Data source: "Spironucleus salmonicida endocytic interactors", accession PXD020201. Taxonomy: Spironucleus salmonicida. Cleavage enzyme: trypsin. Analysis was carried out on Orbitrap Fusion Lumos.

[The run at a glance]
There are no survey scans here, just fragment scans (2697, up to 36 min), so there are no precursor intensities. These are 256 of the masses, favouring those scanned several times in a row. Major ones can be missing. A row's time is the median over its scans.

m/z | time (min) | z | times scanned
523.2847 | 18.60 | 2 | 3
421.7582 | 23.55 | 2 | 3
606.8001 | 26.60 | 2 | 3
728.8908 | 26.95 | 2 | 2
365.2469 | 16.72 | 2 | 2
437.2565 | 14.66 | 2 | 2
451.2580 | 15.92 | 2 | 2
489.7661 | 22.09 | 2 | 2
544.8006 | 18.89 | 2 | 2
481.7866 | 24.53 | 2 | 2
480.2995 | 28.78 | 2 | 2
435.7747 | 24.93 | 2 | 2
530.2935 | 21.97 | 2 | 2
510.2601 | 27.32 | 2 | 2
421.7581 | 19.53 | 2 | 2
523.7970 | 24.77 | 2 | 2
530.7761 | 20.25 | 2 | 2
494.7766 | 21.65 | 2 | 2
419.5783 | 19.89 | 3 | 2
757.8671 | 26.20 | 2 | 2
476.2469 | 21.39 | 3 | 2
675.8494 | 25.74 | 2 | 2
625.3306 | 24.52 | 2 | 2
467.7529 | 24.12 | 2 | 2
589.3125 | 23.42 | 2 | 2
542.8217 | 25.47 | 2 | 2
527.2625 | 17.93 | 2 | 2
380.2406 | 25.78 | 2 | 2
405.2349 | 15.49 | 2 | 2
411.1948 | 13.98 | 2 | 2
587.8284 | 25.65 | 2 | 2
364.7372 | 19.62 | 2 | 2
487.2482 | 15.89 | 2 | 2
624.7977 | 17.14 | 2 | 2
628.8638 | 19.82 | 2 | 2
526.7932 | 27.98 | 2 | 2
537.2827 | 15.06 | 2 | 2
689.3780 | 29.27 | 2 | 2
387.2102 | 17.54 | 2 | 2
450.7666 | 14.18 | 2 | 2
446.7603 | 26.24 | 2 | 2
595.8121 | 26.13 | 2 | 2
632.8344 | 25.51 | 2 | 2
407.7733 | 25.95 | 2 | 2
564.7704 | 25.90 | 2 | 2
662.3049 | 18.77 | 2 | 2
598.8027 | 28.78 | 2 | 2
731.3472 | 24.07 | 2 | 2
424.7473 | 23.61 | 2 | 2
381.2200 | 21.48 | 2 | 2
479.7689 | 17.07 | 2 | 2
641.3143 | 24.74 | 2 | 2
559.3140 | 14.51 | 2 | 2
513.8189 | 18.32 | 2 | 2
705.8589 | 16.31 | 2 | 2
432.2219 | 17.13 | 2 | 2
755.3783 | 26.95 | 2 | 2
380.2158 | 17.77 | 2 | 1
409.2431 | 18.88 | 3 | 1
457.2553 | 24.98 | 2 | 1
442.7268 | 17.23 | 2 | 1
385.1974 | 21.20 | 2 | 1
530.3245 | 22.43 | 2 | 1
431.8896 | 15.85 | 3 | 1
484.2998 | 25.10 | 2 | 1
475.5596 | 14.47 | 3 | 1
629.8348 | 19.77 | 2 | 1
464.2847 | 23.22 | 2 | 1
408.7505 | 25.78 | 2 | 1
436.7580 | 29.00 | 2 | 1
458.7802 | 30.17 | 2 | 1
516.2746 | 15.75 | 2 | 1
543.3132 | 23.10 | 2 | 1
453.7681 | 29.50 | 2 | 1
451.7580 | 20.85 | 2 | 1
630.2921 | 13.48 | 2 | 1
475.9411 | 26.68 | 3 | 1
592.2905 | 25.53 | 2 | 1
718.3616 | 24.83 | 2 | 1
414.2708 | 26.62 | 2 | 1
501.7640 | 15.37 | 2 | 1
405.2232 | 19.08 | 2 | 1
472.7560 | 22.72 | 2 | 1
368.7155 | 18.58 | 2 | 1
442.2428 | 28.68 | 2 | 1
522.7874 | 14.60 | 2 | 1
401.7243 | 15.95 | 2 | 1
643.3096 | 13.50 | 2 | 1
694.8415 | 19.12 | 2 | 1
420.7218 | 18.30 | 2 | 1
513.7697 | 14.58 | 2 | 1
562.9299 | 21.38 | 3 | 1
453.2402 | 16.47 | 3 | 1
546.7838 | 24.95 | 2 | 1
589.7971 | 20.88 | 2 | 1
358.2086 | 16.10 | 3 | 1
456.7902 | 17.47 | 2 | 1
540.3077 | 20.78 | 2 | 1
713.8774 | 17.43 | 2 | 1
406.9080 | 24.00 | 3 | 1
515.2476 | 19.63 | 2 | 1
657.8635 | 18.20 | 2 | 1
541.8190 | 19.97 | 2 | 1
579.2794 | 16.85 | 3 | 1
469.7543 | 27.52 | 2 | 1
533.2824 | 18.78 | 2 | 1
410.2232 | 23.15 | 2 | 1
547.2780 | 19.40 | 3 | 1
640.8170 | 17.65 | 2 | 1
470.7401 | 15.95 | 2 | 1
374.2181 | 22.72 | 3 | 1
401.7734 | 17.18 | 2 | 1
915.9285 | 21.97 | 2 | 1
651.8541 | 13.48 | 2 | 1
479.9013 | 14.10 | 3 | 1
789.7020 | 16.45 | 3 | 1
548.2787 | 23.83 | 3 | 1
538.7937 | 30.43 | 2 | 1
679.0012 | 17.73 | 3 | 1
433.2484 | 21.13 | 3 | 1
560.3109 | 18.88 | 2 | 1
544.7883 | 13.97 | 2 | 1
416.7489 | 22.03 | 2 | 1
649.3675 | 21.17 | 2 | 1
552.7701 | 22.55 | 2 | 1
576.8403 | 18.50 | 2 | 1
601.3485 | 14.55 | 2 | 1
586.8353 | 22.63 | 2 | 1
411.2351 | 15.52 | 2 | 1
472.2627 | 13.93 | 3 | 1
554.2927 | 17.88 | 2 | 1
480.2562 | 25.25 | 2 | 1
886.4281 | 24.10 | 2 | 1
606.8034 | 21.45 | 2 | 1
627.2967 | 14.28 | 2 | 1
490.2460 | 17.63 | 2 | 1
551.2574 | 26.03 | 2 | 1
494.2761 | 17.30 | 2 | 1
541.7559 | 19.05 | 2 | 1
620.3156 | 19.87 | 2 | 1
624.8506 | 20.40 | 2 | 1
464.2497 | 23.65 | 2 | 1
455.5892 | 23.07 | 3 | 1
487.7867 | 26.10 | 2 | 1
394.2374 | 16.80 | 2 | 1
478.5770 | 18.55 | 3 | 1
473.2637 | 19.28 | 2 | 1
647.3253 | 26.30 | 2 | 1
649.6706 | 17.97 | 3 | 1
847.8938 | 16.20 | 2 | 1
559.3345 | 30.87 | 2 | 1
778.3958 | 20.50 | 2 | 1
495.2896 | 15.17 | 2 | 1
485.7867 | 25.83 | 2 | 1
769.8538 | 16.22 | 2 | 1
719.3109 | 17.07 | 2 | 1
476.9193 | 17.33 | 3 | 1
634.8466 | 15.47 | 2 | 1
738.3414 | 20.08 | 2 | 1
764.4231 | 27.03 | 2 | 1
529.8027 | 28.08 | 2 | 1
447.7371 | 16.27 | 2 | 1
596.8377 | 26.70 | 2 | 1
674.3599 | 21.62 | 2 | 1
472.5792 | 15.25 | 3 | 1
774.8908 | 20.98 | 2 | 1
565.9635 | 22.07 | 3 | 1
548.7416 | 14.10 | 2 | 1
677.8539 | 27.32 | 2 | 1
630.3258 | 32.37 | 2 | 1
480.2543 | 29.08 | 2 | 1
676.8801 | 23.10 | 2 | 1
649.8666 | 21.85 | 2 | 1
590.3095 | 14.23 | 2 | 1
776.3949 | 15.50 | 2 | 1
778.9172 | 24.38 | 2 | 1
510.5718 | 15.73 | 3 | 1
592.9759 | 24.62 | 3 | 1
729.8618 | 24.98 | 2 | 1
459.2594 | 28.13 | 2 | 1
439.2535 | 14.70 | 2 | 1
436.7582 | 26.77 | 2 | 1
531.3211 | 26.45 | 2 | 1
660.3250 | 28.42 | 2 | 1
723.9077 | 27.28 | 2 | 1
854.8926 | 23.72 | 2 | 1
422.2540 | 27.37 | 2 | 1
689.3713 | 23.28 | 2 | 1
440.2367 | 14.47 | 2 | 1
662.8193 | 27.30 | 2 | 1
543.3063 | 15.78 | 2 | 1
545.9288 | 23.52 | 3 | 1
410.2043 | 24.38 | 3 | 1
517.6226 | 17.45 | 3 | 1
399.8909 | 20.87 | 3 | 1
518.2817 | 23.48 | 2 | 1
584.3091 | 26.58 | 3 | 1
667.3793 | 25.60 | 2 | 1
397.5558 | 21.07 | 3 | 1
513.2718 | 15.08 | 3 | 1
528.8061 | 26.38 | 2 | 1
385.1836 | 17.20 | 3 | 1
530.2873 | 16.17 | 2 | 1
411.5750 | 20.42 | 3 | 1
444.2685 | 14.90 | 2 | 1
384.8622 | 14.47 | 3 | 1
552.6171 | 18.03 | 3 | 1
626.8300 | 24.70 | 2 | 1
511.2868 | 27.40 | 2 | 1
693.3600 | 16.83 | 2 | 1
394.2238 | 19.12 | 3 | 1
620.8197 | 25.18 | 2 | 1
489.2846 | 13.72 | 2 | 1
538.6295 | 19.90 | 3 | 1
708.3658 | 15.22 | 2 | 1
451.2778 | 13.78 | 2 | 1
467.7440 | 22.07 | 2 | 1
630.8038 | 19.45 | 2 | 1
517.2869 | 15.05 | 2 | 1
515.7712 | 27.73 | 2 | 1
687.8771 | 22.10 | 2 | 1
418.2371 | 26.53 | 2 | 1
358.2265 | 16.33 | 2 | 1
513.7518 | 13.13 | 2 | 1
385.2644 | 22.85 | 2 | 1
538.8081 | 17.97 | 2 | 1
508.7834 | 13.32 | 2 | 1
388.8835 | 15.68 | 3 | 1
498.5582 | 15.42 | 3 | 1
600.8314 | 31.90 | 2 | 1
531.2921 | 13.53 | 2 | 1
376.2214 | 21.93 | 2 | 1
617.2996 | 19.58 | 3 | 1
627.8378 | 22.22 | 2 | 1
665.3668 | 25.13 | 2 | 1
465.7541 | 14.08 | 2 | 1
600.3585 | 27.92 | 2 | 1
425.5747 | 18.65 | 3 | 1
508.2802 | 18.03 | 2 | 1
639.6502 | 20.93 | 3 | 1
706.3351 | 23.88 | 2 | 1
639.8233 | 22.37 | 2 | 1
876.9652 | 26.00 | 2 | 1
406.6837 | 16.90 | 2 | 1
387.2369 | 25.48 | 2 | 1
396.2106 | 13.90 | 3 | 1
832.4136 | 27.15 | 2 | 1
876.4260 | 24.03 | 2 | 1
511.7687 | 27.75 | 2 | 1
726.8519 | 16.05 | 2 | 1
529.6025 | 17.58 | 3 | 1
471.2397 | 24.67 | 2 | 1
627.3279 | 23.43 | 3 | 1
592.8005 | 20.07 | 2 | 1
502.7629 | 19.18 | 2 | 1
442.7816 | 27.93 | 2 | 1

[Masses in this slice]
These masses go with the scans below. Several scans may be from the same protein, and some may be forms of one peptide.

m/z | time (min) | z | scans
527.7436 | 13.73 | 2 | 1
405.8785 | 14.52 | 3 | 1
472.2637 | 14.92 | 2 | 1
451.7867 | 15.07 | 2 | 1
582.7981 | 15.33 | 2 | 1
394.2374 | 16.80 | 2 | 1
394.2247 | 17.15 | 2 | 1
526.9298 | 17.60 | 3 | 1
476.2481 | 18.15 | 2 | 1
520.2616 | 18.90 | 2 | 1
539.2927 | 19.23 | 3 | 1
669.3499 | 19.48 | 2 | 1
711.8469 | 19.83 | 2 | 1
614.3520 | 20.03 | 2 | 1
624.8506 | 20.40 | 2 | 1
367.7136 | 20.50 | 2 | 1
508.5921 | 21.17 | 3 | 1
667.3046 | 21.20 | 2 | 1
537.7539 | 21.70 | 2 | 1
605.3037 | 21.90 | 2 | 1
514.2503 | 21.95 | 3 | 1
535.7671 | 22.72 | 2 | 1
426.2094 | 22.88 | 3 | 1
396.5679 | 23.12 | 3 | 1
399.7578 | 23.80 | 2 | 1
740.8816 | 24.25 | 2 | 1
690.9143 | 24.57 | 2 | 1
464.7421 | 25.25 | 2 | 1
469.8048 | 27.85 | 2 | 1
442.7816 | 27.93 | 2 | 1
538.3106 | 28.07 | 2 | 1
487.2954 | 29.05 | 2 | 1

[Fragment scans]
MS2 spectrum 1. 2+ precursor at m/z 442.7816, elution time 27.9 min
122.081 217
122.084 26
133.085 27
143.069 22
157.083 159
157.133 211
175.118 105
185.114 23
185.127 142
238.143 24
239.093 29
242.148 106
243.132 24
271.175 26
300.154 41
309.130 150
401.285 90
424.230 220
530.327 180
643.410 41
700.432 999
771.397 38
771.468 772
Ranking:
* IAGLEIIR [almost certain]
Explained peaks:
* 700.43 = y6
* 771.47 = y7
* 157.13 = a2
* 530.33 = y4
* 185.13 = b2
* 242.15 = b3
* 175.12 = y1
* 401.29 = y3
* 300.15 = int(GLE)
* 643.41 = y5
* 271.18 = y2-NH3
* 243.13 = int(LE)

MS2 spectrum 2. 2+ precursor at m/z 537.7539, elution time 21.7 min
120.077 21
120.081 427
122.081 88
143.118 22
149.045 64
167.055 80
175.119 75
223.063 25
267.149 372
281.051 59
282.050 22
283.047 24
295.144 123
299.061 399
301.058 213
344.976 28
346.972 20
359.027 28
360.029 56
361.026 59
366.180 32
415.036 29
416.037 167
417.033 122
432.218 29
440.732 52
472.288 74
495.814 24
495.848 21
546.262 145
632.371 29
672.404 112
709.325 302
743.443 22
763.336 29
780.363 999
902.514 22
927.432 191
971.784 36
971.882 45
Ranking:
* FFAYNQER [almost certain]
Explained peaks:
* 780.36 = y6
* 120.08 = Imm-F
* 267.15 = a2
* 709.33 = y5
* 927.43 = y7
* 546.26 = y4
* 295.14 = b2
* 175.12 = y1
* 366.18 = b3
* 432.22 = y3
* 763.34 = y6-NH3

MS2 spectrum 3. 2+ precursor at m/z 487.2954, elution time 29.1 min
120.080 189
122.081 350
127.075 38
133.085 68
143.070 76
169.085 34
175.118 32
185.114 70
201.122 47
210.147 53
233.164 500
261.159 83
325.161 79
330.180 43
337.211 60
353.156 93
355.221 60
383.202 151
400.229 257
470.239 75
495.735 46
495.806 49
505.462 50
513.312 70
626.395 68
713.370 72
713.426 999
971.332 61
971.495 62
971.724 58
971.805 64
Ranking:
* FISLIPQR [almost certain]
Explained peaks:
* 713.43 = y6
* 233.16 = a2
* 400.23 = y3
* 120.08 = Imm-F
* 383.20 = y3-NH3
* 261.16 = b2
* 513.31 = y4
* 626.40 = y5
* 201.12 = int(IS)
* 330.18 = b3-H2O
* 175.12 = y1

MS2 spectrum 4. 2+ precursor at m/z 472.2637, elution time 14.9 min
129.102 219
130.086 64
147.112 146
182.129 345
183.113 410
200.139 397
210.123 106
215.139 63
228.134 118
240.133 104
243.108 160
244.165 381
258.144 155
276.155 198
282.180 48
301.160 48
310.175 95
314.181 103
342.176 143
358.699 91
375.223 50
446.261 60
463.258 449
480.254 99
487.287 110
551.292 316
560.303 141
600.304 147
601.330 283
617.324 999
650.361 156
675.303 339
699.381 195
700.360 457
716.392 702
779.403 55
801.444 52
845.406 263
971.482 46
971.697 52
Ranking:
* QVVGNAVEK [almost certain]
Explained peaks:
* 617.32 = y6
* 716.39 = y7
* 463.26 = precursor-H2O(2+)
* 200.14 = a2
* 551.29 = b6-H2O
* 129.10 = y1-H2O
* 276.16 = y2
* 243.11 = int(GNA)
* 650.36 = b7-H2O
* 258.14 = y2-H2O
* 147.11 = y1
* 342.18 = int(VGNA)
* 560.30 = y5
* 228.13 = b2
* 210.12 = b2-H2O
* 480.25 = b5-H2O
* 310.18 = b3-NH3
* 358.70 = y7(2+)
* 130.09 = y1-NH3
* 446.26 = y4
* 779.40 = b8-H2O
* 375.22 = y3

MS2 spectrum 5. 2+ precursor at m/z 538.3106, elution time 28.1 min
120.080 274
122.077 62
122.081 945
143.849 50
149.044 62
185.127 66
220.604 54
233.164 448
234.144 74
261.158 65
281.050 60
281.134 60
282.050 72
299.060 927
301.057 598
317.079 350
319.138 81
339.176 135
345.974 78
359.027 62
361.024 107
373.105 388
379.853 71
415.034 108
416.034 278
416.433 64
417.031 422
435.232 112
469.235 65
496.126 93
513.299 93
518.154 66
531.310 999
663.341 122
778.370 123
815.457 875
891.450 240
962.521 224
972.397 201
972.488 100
Ranking:
* LFGNIPSLSK [more likely than not]
Explained peaks:
* 531.31 = y5
* 815.46 = y8
* 233.16 = a2
* 120.08 = Imm-F
* 962.52 = y9
* 513.30 = y5-H2O
* 319.14 = int(FGN)
* 234.14 = y2
* 261.16 = b2
Likely interfering peptide: AIIDLDYPR [z=2] - b2 185.13, y3 435.23, y5 663.34, y6 778.37, y7 891.45

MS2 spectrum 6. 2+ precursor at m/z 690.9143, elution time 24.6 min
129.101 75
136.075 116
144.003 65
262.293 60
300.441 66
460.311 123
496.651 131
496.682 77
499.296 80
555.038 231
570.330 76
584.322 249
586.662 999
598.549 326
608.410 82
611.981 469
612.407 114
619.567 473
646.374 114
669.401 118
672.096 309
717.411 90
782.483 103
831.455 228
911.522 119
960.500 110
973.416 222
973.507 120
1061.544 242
Ranking:
* LIDKELVAPNLR [highly likely]
Explained peaks:
* 911.52 = y8
* 669.40 = y6
* 782.48 = y7
* 499.30 = y4
* 570.33 = y5
Likely interfering peptide: GVYTENAADSLIK [z=2] - y4 460.31, y6 646.37, y7 717.41, y8 831.46, y9 960.50, y10 1061.54

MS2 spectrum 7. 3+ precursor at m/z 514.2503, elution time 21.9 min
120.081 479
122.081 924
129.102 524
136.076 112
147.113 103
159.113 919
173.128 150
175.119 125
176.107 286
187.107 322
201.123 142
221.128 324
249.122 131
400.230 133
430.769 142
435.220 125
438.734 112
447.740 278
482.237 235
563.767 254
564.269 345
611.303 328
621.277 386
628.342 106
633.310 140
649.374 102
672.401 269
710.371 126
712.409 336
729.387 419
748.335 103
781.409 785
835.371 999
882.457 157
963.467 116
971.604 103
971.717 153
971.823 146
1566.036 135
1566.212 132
Ranking:
* SVIDYKSDSNWAR [almost certain]
Explained peaks:
* 835.37 = y7
* 159.11 = a2
* 621.28 = y10(2+)
* 564.27 = y9(2+)+i
* 187.11 = b2
* 563.77 = y9(2+)
* 482.24 = y8(2+)
* 633.31 = y5
* 175.12 = y1
* 963.47 = y8
* 136.08 = Imm-Y
* 748.34 = y6

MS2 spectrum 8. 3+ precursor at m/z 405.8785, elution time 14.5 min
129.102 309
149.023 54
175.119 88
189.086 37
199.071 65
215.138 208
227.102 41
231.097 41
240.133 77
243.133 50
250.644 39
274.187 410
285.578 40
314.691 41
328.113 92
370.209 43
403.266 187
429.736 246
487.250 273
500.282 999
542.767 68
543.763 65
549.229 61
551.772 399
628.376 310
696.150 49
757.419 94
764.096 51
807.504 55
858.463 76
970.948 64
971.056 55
Ranking:
* IEDTEKPEVR [almost certain]
Explained peaks:
* 500.28 = y4
* 274.19 = y2
* 551.77 = y9(2+)
* 628.38 = y5
* 487.25 = y8(2+)
* 429.74 = y7(2+)
* 215.14 = a2
* 757.42 = y6
* 175.12 = y1
* 858.46 = y7
* 542.77 = y9-H2O(2+)
* 243.13 = b2
* 370.21 = y6-H2O(2+)
* 314.69 = y5(2+)
* 227.10 = int(PE)
* 231.10 = int(TE)
* 250.64 = y4(2+)

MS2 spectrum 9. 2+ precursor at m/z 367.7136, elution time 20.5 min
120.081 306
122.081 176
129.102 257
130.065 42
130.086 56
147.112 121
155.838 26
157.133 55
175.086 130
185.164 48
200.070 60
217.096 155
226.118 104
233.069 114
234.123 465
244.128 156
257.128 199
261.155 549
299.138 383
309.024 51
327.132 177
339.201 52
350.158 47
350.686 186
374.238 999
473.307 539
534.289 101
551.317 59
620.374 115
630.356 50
Ranking: no peptide assigned

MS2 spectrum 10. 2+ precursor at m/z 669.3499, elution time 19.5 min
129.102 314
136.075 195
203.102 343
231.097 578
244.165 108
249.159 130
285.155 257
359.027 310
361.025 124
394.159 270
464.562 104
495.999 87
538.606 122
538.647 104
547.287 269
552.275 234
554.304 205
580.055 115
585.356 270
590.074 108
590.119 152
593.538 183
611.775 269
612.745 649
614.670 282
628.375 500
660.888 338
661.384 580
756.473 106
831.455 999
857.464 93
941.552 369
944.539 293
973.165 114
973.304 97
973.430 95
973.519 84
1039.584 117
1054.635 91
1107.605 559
Ranking:
* TEYIGDEALAKK [highly likely]
Explained peaks:
* 831.46 = y8
* 231.10 = b2
* 1107.61 = y10
* 203.10 = a2
* 129.10 = y1-H2O
* 944.54 = y9
* 394.16 = b3
* 554.30 = y10(2+)
* 136.08 = Imm-Y

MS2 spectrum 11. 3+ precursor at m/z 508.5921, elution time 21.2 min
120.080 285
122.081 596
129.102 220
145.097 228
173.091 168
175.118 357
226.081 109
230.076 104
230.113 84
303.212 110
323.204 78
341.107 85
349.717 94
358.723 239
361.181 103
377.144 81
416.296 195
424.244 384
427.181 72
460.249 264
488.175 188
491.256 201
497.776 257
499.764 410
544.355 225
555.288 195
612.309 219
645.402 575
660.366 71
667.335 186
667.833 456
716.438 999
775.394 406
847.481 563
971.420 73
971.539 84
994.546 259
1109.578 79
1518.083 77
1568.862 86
Ranking:
* ATQNDFMATQLKR [almost certain]
Explained peaks:
* 716.44 = y6
* 645.40 = y5
* 847.48 = y7
* 667.83 = y11-NH3(2+)
* 424.24 = y7(2+)
* 175.12 = y1
* 120.08 = Imm-F
* 994.55 = y8
* 497.78 = y8(2+)
* 358.72 = y6(2+)
* 145.10 = a2
* 544.36 = y4
* 612.31 = y10(2+)
* 416.30 = y3
* 555.29 = y9(2+)
* 667.34 = y11-H2O(2+)
* 173.09 = b2
* 303.21 = y2
* 230.08 = int(ND)
* 349.72 = y6-H2O(2+)
* 230.11 = int(TQ)
* 377.14 = int(NDF)
* 1109.58 = y9
* 323.20 = y5(2+)

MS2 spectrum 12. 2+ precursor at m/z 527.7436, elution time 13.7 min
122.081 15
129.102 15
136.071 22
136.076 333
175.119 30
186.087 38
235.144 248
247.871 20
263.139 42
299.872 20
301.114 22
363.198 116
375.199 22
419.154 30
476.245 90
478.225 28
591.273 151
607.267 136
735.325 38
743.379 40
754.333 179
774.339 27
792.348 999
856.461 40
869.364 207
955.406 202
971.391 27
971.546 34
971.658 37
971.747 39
Ranking:
* VYGQEDTSR [almost certain]
Explained peaks:
* 792.35 = y7
* 136.08 = Imm-Y
* 235.14 = a2
* 955.41 = y8
* 607.27 = y5
* 363.20 = y3
* 263.14 = b2
* 735.33 = y6
* 186.09 = int(GQ)
* 175.12 = y1
* 478.23 = y4
* 774.34 = y7-H2O

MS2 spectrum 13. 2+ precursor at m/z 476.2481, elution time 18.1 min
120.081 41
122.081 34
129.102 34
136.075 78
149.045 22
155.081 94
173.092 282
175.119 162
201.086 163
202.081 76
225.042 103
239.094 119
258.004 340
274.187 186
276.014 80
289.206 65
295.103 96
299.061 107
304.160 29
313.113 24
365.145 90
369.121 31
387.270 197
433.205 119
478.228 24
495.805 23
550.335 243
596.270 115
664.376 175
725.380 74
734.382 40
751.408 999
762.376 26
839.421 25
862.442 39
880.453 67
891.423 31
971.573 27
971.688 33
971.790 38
Ranking:
* AESNYIVR [almost certain]
Explained peaks:
* 751.41 = y6
* 173.09 = a2
* 550.34 = y4
* 387.27 = y3
* 274.19 = y2
* 664.38 = y5
* 201.09 = b2
* 175.12 = y1
* 365.15 = int(SNY)
* 136.08 = Imm-Y
* 202.08 = int(SN)
* 880.45 = y7
* 734.38 = y6-NH3
* 862.44 = y7-H2O
* 478.23 = int(SNYI)

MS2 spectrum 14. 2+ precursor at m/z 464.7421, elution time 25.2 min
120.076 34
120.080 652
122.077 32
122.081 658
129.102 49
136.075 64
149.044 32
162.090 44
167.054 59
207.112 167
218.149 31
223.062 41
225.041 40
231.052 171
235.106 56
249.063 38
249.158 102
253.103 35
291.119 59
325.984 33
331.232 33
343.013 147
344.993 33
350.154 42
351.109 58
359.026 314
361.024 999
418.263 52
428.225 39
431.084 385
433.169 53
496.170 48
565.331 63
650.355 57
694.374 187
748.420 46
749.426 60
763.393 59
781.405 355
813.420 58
Ranking:
* FSEFSLAK [almost certain]
Explained peaks:
* 120.08 = Imm-F
* 781.41 = y7
* 694.37 = y6
* 207.11 = a2
* 565.33 = y5
* 763.39 = y7-H2O
* 235.11 = b2
* 418.26 = y4
* 129.10 = y1-H2O
* 331.23 = y3
* 218.15 = y2

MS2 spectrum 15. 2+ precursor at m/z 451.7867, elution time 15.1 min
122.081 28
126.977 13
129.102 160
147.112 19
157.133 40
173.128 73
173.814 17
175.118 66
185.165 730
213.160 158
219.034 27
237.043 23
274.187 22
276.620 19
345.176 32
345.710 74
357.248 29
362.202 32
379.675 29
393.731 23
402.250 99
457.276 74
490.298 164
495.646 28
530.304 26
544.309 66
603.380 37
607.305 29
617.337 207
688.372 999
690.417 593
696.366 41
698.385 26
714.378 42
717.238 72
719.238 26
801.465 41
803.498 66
Ranking:
* VISIKQSK [almost certain]
Explained peaks:
* 185.17 = a2
* 690.42 = y6
* 490.30 = y4
* 129.10 = y1-H2O
* 213.16 = b2
* 402.25 = y7(2+)
* 457.28 = int(SIKQ)
* 345.71 = y6(2+)
* 803.50 = y7
* 603.38 = y5
* 362.20 = y3
* 345.18 = y3-NH3
* 147.11 = y1

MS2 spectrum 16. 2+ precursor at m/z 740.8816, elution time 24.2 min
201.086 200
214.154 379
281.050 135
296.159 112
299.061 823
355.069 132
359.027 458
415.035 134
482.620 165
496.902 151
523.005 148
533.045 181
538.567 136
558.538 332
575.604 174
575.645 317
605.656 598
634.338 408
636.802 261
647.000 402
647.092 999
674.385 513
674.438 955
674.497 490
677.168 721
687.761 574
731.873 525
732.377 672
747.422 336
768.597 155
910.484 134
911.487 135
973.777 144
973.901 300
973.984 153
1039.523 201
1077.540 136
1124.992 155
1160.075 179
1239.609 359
Ranking:
* QIAEEYLGETVTK [highly likely]
Explained peaks:
* 732.38 = precursor-H2O(2+)+i
* 731.87 = precursor-H2O(2+)
* 634.34 = y6
* 214.15 = a2
* 1239.61 = y11
* 747.42 = y7
* 1039.52 = y9
* 911.49 = y8+i
* 910.48 = y8
* 296.16 = b3-NH3

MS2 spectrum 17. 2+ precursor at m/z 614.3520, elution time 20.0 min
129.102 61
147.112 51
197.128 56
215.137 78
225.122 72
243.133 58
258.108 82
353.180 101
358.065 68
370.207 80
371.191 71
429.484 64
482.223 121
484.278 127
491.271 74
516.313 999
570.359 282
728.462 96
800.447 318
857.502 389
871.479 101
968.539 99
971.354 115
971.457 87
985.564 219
Ranking:
* ELQELVPSGKK [almost certain]
Explained peaks:
* 516.31 = y5
* 857.50 = y8
* 985.56 = y9
* 484.28 = y9-H2O(2+)
* 482.22 = b4-H2O
* 353.18 = b3-H2O
* 968.54 = y9-NH3
* 728.46 = y7
* 258.11 = int(QE)
* 370.21 = int(PSGK)
* 215.14 = a2
* 225.12 = b2-H2O
* 371.19 = b3
* 129.10 = y1-H2O
* 243.13 = b2
* 197.13 = int(VP)
* 147.11 = y1

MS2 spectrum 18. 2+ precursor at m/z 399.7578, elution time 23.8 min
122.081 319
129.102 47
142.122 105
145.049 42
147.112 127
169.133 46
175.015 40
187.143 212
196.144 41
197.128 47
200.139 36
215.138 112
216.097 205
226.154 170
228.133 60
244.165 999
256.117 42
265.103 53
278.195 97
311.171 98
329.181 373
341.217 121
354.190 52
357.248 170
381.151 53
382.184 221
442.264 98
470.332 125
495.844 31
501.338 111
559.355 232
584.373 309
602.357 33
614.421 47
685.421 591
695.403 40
Ranking:
* LTNLLPK [about even]
* LTNLIPK [about even]
The sequence fits with Ile and with Leu.
Explained peaks, assuming the first:
* 244.17 = y2
* 685.42 = y6
* 329.18 = b3
* 584.37 = y5
* 187.14 = a2
* 216.10 = int(TN)
* 357.25 = y3
* 226.15 = y2-H2O
* 147.11 = y1
* 470.33 = y4
* 341.22 = int(NLL)
* 215.14 = b2
* 311.17 = b3-H2O
* 442.26 = b4
* 228.13 = int(NL)
* 197.13 = b2-H2O
* 129.10 = y1-H2O
* 200.14 = int(NL-CO)

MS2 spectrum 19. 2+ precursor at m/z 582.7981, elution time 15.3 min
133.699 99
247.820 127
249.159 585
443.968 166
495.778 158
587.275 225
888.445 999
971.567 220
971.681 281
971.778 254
Ranking:
* YISTIHSDTK [about even]
Explained peaks:
* 888.45 = y8
* 249.16 = a2
* 587.28 = y5

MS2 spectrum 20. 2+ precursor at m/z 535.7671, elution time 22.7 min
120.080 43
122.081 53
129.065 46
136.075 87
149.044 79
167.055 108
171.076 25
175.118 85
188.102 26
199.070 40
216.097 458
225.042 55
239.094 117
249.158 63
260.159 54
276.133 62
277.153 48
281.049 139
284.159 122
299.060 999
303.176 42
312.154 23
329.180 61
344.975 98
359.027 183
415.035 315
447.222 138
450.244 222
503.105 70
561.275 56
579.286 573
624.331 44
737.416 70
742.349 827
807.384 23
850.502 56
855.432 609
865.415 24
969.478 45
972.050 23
Ranking:
* TNLYEFQR [almost certain]
Explained peaks:
* 742.35 = y5
* 855.43 = y6
* 579.29 = y4
* 216.10 = b2
* 450.24 = y3
* 136.08 = Imm-Y
* 175.12 = y1
* 249.16 = int(LY-CO)
* 276.13 = int(FQ)
* 329.18 = b3
* 561.28 = y4-H2O
* 277.15 = int(LY)
* 969.48 = y7
* 120.08 = Imm-F
* 303.18 = y2
* 199.07 = b2-NH3
* 188.10 = a2
* 312.15 = b3-NH3

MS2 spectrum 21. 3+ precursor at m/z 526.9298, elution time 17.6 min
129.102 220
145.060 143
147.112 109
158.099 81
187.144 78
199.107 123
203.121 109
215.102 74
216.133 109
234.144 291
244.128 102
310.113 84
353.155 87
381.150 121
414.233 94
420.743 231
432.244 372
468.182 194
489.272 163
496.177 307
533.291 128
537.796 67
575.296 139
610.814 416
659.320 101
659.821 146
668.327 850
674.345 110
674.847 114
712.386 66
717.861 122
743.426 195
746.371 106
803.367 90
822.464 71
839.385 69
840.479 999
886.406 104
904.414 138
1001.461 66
Ranking:
* SGVDAGDHPPITPTSK [almost certain]
Explained peaks:
* 840.48 = y8
* 668.33 = y13(2+)
* 610.81 = y12(2+)
* 432.24 = y4
* 234.14 = y2
* 420.74 = y8(2+)
* 129.10 = y1-H2O
* 743.43 = y7
* 489.27 = y9(2+)
* 659.82 = y13-NH3(2+)
* 145.06 = b2
* 575.30 = y11(2+)
* 533.29 = y5
* 199.11 = int(TP)
* 717.86 = y14(2+)
* 381.15 = int(AGDH)
* 216.13 = a3
* 147.11 = y1
* 746.37 = y15(2+)
* 244.13 = b3
* 659.32 = y13-H2O(2+)
* 414.23 = y4-H2O
* 310.11 = int(GDH)
* 215.10 = int(VD)
* 822.46 = y8-H2O

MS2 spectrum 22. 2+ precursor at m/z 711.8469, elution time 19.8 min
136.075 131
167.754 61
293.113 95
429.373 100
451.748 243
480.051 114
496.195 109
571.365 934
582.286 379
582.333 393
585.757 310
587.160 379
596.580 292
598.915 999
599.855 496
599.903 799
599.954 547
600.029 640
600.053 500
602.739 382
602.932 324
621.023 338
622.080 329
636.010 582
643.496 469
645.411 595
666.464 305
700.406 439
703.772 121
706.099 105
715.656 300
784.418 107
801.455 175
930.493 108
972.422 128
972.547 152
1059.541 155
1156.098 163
Ranking:
* AEYEETGAVIANR [highly likely]
Explained peaks:
* 700.41 = y7
* 801.46 = y8
* 1059.54 = y10
* 136.08 = Imm-Y
* 930.49 = y9
* 784.42 = y8-NH3

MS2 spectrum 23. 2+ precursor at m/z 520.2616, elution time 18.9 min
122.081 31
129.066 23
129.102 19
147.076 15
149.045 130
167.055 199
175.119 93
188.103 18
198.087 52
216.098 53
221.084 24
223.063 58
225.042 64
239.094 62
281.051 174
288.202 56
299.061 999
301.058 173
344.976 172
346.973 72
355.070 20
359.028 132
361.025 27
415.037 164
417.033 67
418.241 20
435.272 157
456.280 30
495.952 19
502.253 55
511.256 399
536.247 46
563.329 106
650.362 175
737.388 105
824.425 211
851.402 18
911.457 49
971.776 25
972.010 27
Ranking:
* QSSSSQFLR [almost certain]
Explained peaks:
* 511.26 = precursor-H2O(2+)
* 824.43 = y7
* 650.36 = y5
* 435.27 = y3
* 563.33 = y4
* 737.39 = y6
* 175.12 = y1
* 288.20 = y2
* 216.10 = b2
* 198.09 = b2-H2O
* 911.46 = y8
* 418.24 = y3-NH3
* 188.10 = a2

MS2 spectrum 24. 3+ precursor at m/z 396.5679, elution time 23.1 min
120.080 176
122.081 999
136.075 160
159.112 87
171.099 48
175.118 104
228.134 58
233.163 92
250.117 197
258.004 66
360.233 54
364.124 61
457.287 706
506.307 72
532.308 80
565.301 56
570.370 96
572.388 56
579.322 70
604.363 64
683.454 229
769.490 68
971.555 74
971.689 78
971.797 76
Ranking:
* NYVQLLPGKR [almost certain]
Explained peaks:
* 457.29 = y4
* 683.45 = y6
* 250.12 = a2
* 136.08 = Imm-Y
* 175.12 = y1
* 570.37 = y5
* 228.13 = int(VQ)
* 360.23 = y3

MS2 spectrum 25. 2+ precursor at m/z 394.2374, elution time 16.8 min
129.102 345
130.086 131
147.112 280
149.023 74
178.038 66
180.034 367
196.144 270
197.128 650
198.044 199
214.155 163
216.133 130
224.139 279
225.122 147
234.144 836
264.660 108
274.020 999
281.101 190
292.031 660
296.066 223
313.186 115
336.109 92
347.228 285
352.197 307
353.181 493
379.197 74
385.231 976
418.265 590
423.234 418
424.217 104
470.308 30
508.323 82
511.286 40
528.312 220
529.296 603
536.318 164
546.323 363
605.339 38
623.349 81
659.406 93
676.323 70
Ranking:
* QLQALSK [highly likely]
Explained peaks:
* 385.23 = precursor-H2O(2+)
* 234.14 = y2
* 529.30 = y5-NH3
* 418.27 = y4
* 353.18 = b3-NH3
* 423.23 = b4-H2O
* 546.32 = y5
* 129.10 = y1-H2O
* 352.20 = b3-H2O
* 347.23 = y3
* 147.11 = y1
* 224.14 = b2-H2O
* 528.31 = y5-H2O
* 536.32 = b5-H2O
* 214.16 = a2
* 225.12 = b2-NH3
* 130.09 = y1-NH3
* 216.13 = y2-H2O
* 313.19 = int(LQA)
* 264.66 = y5-H2O(2+)
* 424.22 = b4-NH3
* 659.41 = y6
* 623.35 = b6-H2O

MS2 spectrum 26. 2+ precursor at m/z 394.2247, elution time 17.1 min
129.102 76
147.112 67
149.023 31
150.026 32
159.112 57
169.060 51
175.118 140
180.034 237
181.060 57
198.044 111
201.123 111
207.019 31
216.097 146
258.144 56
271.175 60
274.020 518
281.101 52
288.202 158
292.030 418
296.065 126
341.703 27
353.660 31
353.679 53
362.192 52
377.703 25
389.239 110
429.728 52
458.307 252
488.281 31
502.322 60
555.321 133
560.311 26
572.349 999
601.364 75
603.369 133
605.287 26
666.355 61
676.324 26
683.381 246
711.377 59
Ranking:
* SQNGILR [highly likely]
Explained peaks:
* 572.35 = y5
* 458.31 = y4
* 683.38 = y6-NH3
* 288.20 = y2
* 216.10 = b2
* 175.12 = y1
* 555.32 = y5-NH3
* 271.18 = y2-NH3

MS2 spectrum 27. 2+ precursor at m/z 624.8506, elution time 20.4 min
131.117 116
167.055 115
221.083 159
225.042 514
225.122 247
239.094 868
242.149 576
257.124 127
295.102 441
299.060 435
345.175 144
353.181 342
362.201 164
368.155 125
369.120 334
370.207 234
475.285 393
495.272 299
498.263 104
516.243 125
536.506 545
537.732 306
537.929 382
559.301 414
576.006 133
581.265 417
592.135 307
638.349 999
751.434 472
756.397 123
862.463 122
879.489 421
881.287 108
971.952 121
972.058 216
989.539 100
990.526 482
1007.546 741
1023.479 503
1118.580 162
Ranking:
* IQQQIYLQSK [almost certain]
Explained peaks:
* 638.35 = y5
* 1007.55 = y8
* 242.15 = b2
* 990.53 = y8-NH3
* 751.43 = y6
* 879.49 = y7
* 559.30 = y9-H2O(2+)
* 475.29 = y4
* 353.18 = b3-NH3
* 495.27 = y8-H2O(2+)
* 225.12 = b2-NH3
* 370.21 = b3
* 362.20 = y3
* 1118.58 = y9-NH3
* 345.18 = y3-NH3
* 257.12 = int(QQ)
* 756.40 = b6-H2O
* 862.46 = y7-NH3
* 498.26 = b4
* 989.54 = y8-H2O

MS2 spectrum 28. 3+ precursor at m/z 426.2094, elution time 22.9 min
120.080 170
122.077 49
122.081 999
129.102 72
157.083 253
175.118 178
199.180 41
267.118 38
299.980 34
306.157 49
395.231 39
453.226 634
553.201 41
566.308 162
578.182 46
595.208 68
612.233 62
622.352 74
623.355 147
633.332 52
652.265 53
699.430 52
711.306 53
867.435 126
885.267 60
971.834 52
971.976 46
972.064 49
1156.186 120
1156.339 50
Ranking:
* NSAHSDVIFMR [almost certain]
Explained peaks:
* 453.23 = y3
* 175.12 = y1
* 120.08 = Imm-F
* 566.31 = y4
* 867.44 = y7
* 595.21 = b6-NH3
* 612.23 = b6
* 711.31 = b7
* 306.16 = y2

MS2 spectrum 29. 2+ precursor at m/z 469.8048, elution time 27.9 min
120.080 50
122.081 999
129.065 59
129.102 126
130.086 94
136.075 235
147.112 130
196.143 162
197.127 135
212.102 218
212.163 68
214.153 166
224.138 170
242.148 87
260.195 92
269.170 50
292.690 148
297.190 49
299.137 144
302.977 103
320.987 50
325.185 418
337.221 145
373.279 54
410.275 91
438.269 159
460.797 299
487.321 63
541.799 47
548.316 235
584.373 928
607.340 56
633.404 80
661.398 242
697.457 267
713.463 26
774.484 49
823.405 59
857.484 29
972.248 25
Ranking:
* QIIPNIIK [almost certain]
Explained peaks:
* 584.37 = y5
* 325.19 = int(IPN)
* 460.80 = precursor-H2O(2+)
* 697.46 = y6
* 661.40 = b6-H2O
* 548.32 = b5-H2O
* 212.10 = int(PN)
* 224.14 = b2-H2O
* 214.15 = a2
* 438.27 = int(IIPN)
* 292.69 = y5(2+)
* 337.22 = b3-H2O
* 147.11 = y1
* 129.10 = y1-H2O
* 130.09 = y1-NH3
* 260.20 = y2
* 242.15 = b2
* 487.32 = y4
* 373.28 = y3
* 774.48 = b7-H2O

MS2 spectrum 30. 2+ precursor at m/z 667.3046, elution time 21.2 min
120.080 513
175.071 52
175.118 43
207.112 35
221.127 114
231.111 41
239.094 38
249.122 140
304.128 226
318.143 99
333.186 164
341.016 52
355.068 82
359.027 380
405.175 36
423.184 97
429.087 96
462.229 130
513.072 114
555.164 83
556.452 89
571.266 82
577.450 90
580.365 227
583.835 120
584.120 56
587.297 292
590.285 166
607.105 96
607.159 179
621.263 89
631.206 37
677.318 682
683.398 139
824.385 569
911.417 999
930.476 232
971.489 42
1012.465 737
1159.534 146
Ranking:
* SSFTSFSQEGTR [almost certain]
Explained peaks:
* 911.42 = y8
* 1012.47 = y9
* 677.32 = y6
* 824.39 = y7
* 120.08 = Imm-F
* 304.13 = b3-H2O
* 590.29 = y5
* 333.19 = y3
* 1159.53 = y10
* 249.12 = int(FT)
* 462.23 = y4
* 221.13 = int(FT-CO)
* 423.18 = b4
* 571.27 = y10-H2O(2+)
* 175.07 = b2
* 175.12 = y1
* 231.11 = int(FT-H2O)
* 405.18 = b4-H2O

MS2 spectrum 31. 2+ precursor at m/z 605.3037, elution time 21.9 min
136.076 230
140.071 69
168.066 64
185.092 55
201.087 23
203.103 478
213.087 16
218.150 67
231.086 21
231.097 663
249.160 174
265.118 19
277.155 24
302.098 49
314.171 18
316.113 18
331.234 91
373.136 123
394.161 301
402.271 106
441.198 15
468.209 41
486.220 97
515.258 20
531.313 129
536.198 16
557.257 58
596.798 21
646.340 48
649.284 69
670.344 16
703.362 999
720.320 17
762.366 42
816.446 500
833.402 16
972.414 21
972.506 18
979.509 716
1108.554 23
Compared with scan 10, the neutral mass is about 128.09 Da lighter. Recurring here: scan 10's b2 and b3. Shifted by that mass: that scan's y8 to 703.36 (y7 here), y9 to 816.45 (y8 here), y10 to 979.51 (y9 here).
Ranking:
* TEYIGDEALAK [almost certain]
Explained peaks:
* 703.36 = y7
* 979.51 = y9
* 231.10 = b2
* 816.45 = y8
* 203.10 = a2
* 394.16 = b3
* 136.08 = Imm-Y
* 249.16 = int(YI-CO)
* 531.31 = y5
* 373.14 = int(GDEA)
* 402.27 = y4
* 331.23 = y3
* 218.15 = y2
* 302.10 = int(GDE)
* 646.34 = y6
* 277.16 = int(YI)
* 201.09 = int(EA)
* 1108.55 = y10
* 314.17 = int(EAL)
* 316.11 = int(DEA)
* 213.09 = b2-H2O

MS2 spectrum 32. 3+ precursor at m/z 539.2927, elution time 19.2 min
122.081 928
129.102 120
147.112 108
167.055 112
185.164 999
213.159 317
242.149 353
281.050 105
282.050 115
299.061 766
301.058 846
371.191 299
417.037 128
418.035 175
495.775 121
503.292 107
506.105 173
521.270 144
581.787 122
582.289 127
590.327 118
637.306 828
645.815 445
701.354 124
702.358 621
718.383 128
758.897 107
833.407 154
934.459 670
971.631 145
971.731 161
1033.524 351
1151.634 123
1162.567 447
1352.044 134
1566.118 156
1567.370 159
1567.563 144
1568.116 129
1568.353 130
Ranking:
* VIIQEVTDQSGGNKK [almost certain]
Explained peaks:
* 185.16 = a2
* 637.31 = y12-NH3(2+)
* 934.46 = y9
* 702.36 = y13(2+)
* 1162.57 = y11
* 645.82 = y12(2+)
* 242.15 = int(IQ)
* 1033.52 = y10
* 213.16 = b2
* 371.19 = int(IQE)
* 833.41 = y8
* 718.38 = y7
* 582.29 = y11(2+)+i
* 701.35 = y7-NH3
* 581.79 = y11(2+)
* 129.10 = y1-H2O
* 590.33 = y6
* 147.11 = y1
* 758.90 = y14(2+)
* 503.29 = y5

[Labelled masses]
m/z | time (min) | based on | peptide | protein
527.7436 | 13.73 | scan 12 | VYGQEDTSR | Uncharacterized protein (A0A9P8S2Q7)
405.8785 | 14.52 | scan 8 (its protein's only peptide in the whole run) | IEDTEKPEVR | Elongation factor 1-gamma (V6LQ48) (rests on one peptide)
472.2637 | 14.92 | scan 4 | QVVGNAVEK | Uncharacterized protein (V6LVC1)
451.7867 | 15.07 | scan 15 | VISIKQSK | DNA topoisomerase (V6M7K9)
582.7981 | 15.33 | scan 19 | YISTIHSDTK (uncertain) | Nrap family protein (V6M083), if the peptide is right
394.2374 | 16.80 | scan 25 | QLQALSK | DNA topoisomerase (V6M7K9)
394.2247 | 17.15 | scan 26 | SQNGILR | Transmembrane protein (V6LDV5)
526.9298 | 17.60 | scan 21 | SGVDAGDHPPITPTSK | DNA topoisomerase (V6M7K9)
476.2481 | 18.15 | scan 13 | AESNYIVR | Transmembrane protein (V6LDV5)
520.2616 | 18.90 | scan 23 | QSSSSQFLR | Transmembrane protein (V6LDV5)
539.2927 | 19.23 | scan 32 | VIIQEVTDQSGGNKK | Uncharacterized protein (A0A9P8S2Q7)
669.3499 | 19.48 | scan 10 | TEYIGDEALAKK | Actin (V6LIA4)
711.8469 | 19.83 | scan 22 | AEYEETGAVIANR | Actin (V6LIA4)
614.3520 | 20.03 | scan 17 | ELQELVPSGKK | Actin (V6LIA4)
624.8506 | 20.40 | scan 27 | IQQQIYLQSK | DNA topoisomerase (V6M7K9)
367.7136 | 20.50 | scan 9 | unlabelled | -
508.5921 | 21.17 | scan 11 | ATQNDFMATQLKR | Ribosomal protein L3 (V6LM36)
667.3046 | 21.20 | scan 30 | SSFTSFSQEGTR | Uncharacterized protein (V6LVC1)
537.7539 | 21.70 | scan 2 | FFAYNQER | Nrap family protein (V6M083)
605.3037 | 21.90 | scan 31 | TEYIGDEALAK | Actin (V6LIA4)
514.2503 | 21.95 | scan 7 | SVIDYKSDSNWAR | Uncharacterized protein (V6LVC1)
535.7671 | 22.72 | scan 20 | TNLYEFQR | Transmembrane protein (V6LDV5)
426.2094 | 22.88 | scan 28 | NSAHSDVIFMR | Uncharacterized protein (V6LVC1)
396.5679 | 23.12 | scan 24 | NYVQLLPGKR | DNA topoisomerase (V6M7K9)
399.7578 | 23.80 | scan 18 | LTNLLPK (I or L uncertain) | Nrap family protein (V6M083)
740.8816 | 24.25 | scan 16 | QIAEEYLGETVTK | Heat shock protein 70 (A0A9P8RYE9)
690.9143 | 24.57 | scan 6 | LIDKELVAPNLR | DNA topoisomerase (V6M7K9)
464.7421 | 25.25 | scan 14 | FSEFSLAK | Uncharacterized protein (V6LVC1)
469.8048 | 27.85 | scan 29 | QIIPNIIK | Nrap family protein (V6M083)
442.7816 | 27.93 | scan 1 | IAGLEIIR | Heat shock protein 70 (A0A9P8RYE9)
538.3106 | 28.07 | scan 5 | LFGNIPSLSK (uncertain) | Transmembrane protein (V6LDV5), if the peptide is right
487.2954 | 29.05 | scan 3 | FISLIPQR | DNA topoisomerase (V6M7K9)

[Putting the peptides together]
- Scans 1 and 16: 2 peptides of Heat shock protein 70 (SS50377_23526, A0A9P8RYE9). These scans cover residues 140-152 and 175-182 of its 641 residues.
- Scans 2, 18 and 29: 3 peptides of Nrap family protein (SS50377_13344, V6M083). These scans cover residues 433-439, 651-658 and 781-788 of its 914 residues. Scan 19 may belong here too.
- Scans 3, 6, 15, 21, 24, 25 and 27: 7 peptides of DNA topoisomerase (SS50377_10197, V6M7K9). These scans cover residues 95-101, 272-279, 365-380, 513-522, 539-550, 622-629 and 769-778 of its 884 residues.
- Scans 4, 7, 14, 28 and 30: 5 peptides of Uncharacterized protein (SS50377_15364, V6LVC1). These scans cover residues 284-295, 559-566, 708-720, 824-834 and 1104-1112 of its 1121 residues.
- Scans 10, 17, 22 and 31: 4 peptides of Actin (SS50377_15845, V6LIA4). These scans cover residues 52-63, 317-327 and 361-373 of its 376 residues.
- Scans 12 and 32: 2 peptides of Uncharacterized protein (SS50377_21160, A0A9P8S2Q7). These scans cover residues 557-571 and 621-629 of its 1250 residues.
- Scans 13, 20, 23 and 26: 4 peptides of Transmembrane protein (SS50377_17686, V6LDV5). These scans cover residues 66-74, 268-274, 358-365 and 815-822 of its 1381 residues. Scan 5 may belong here too.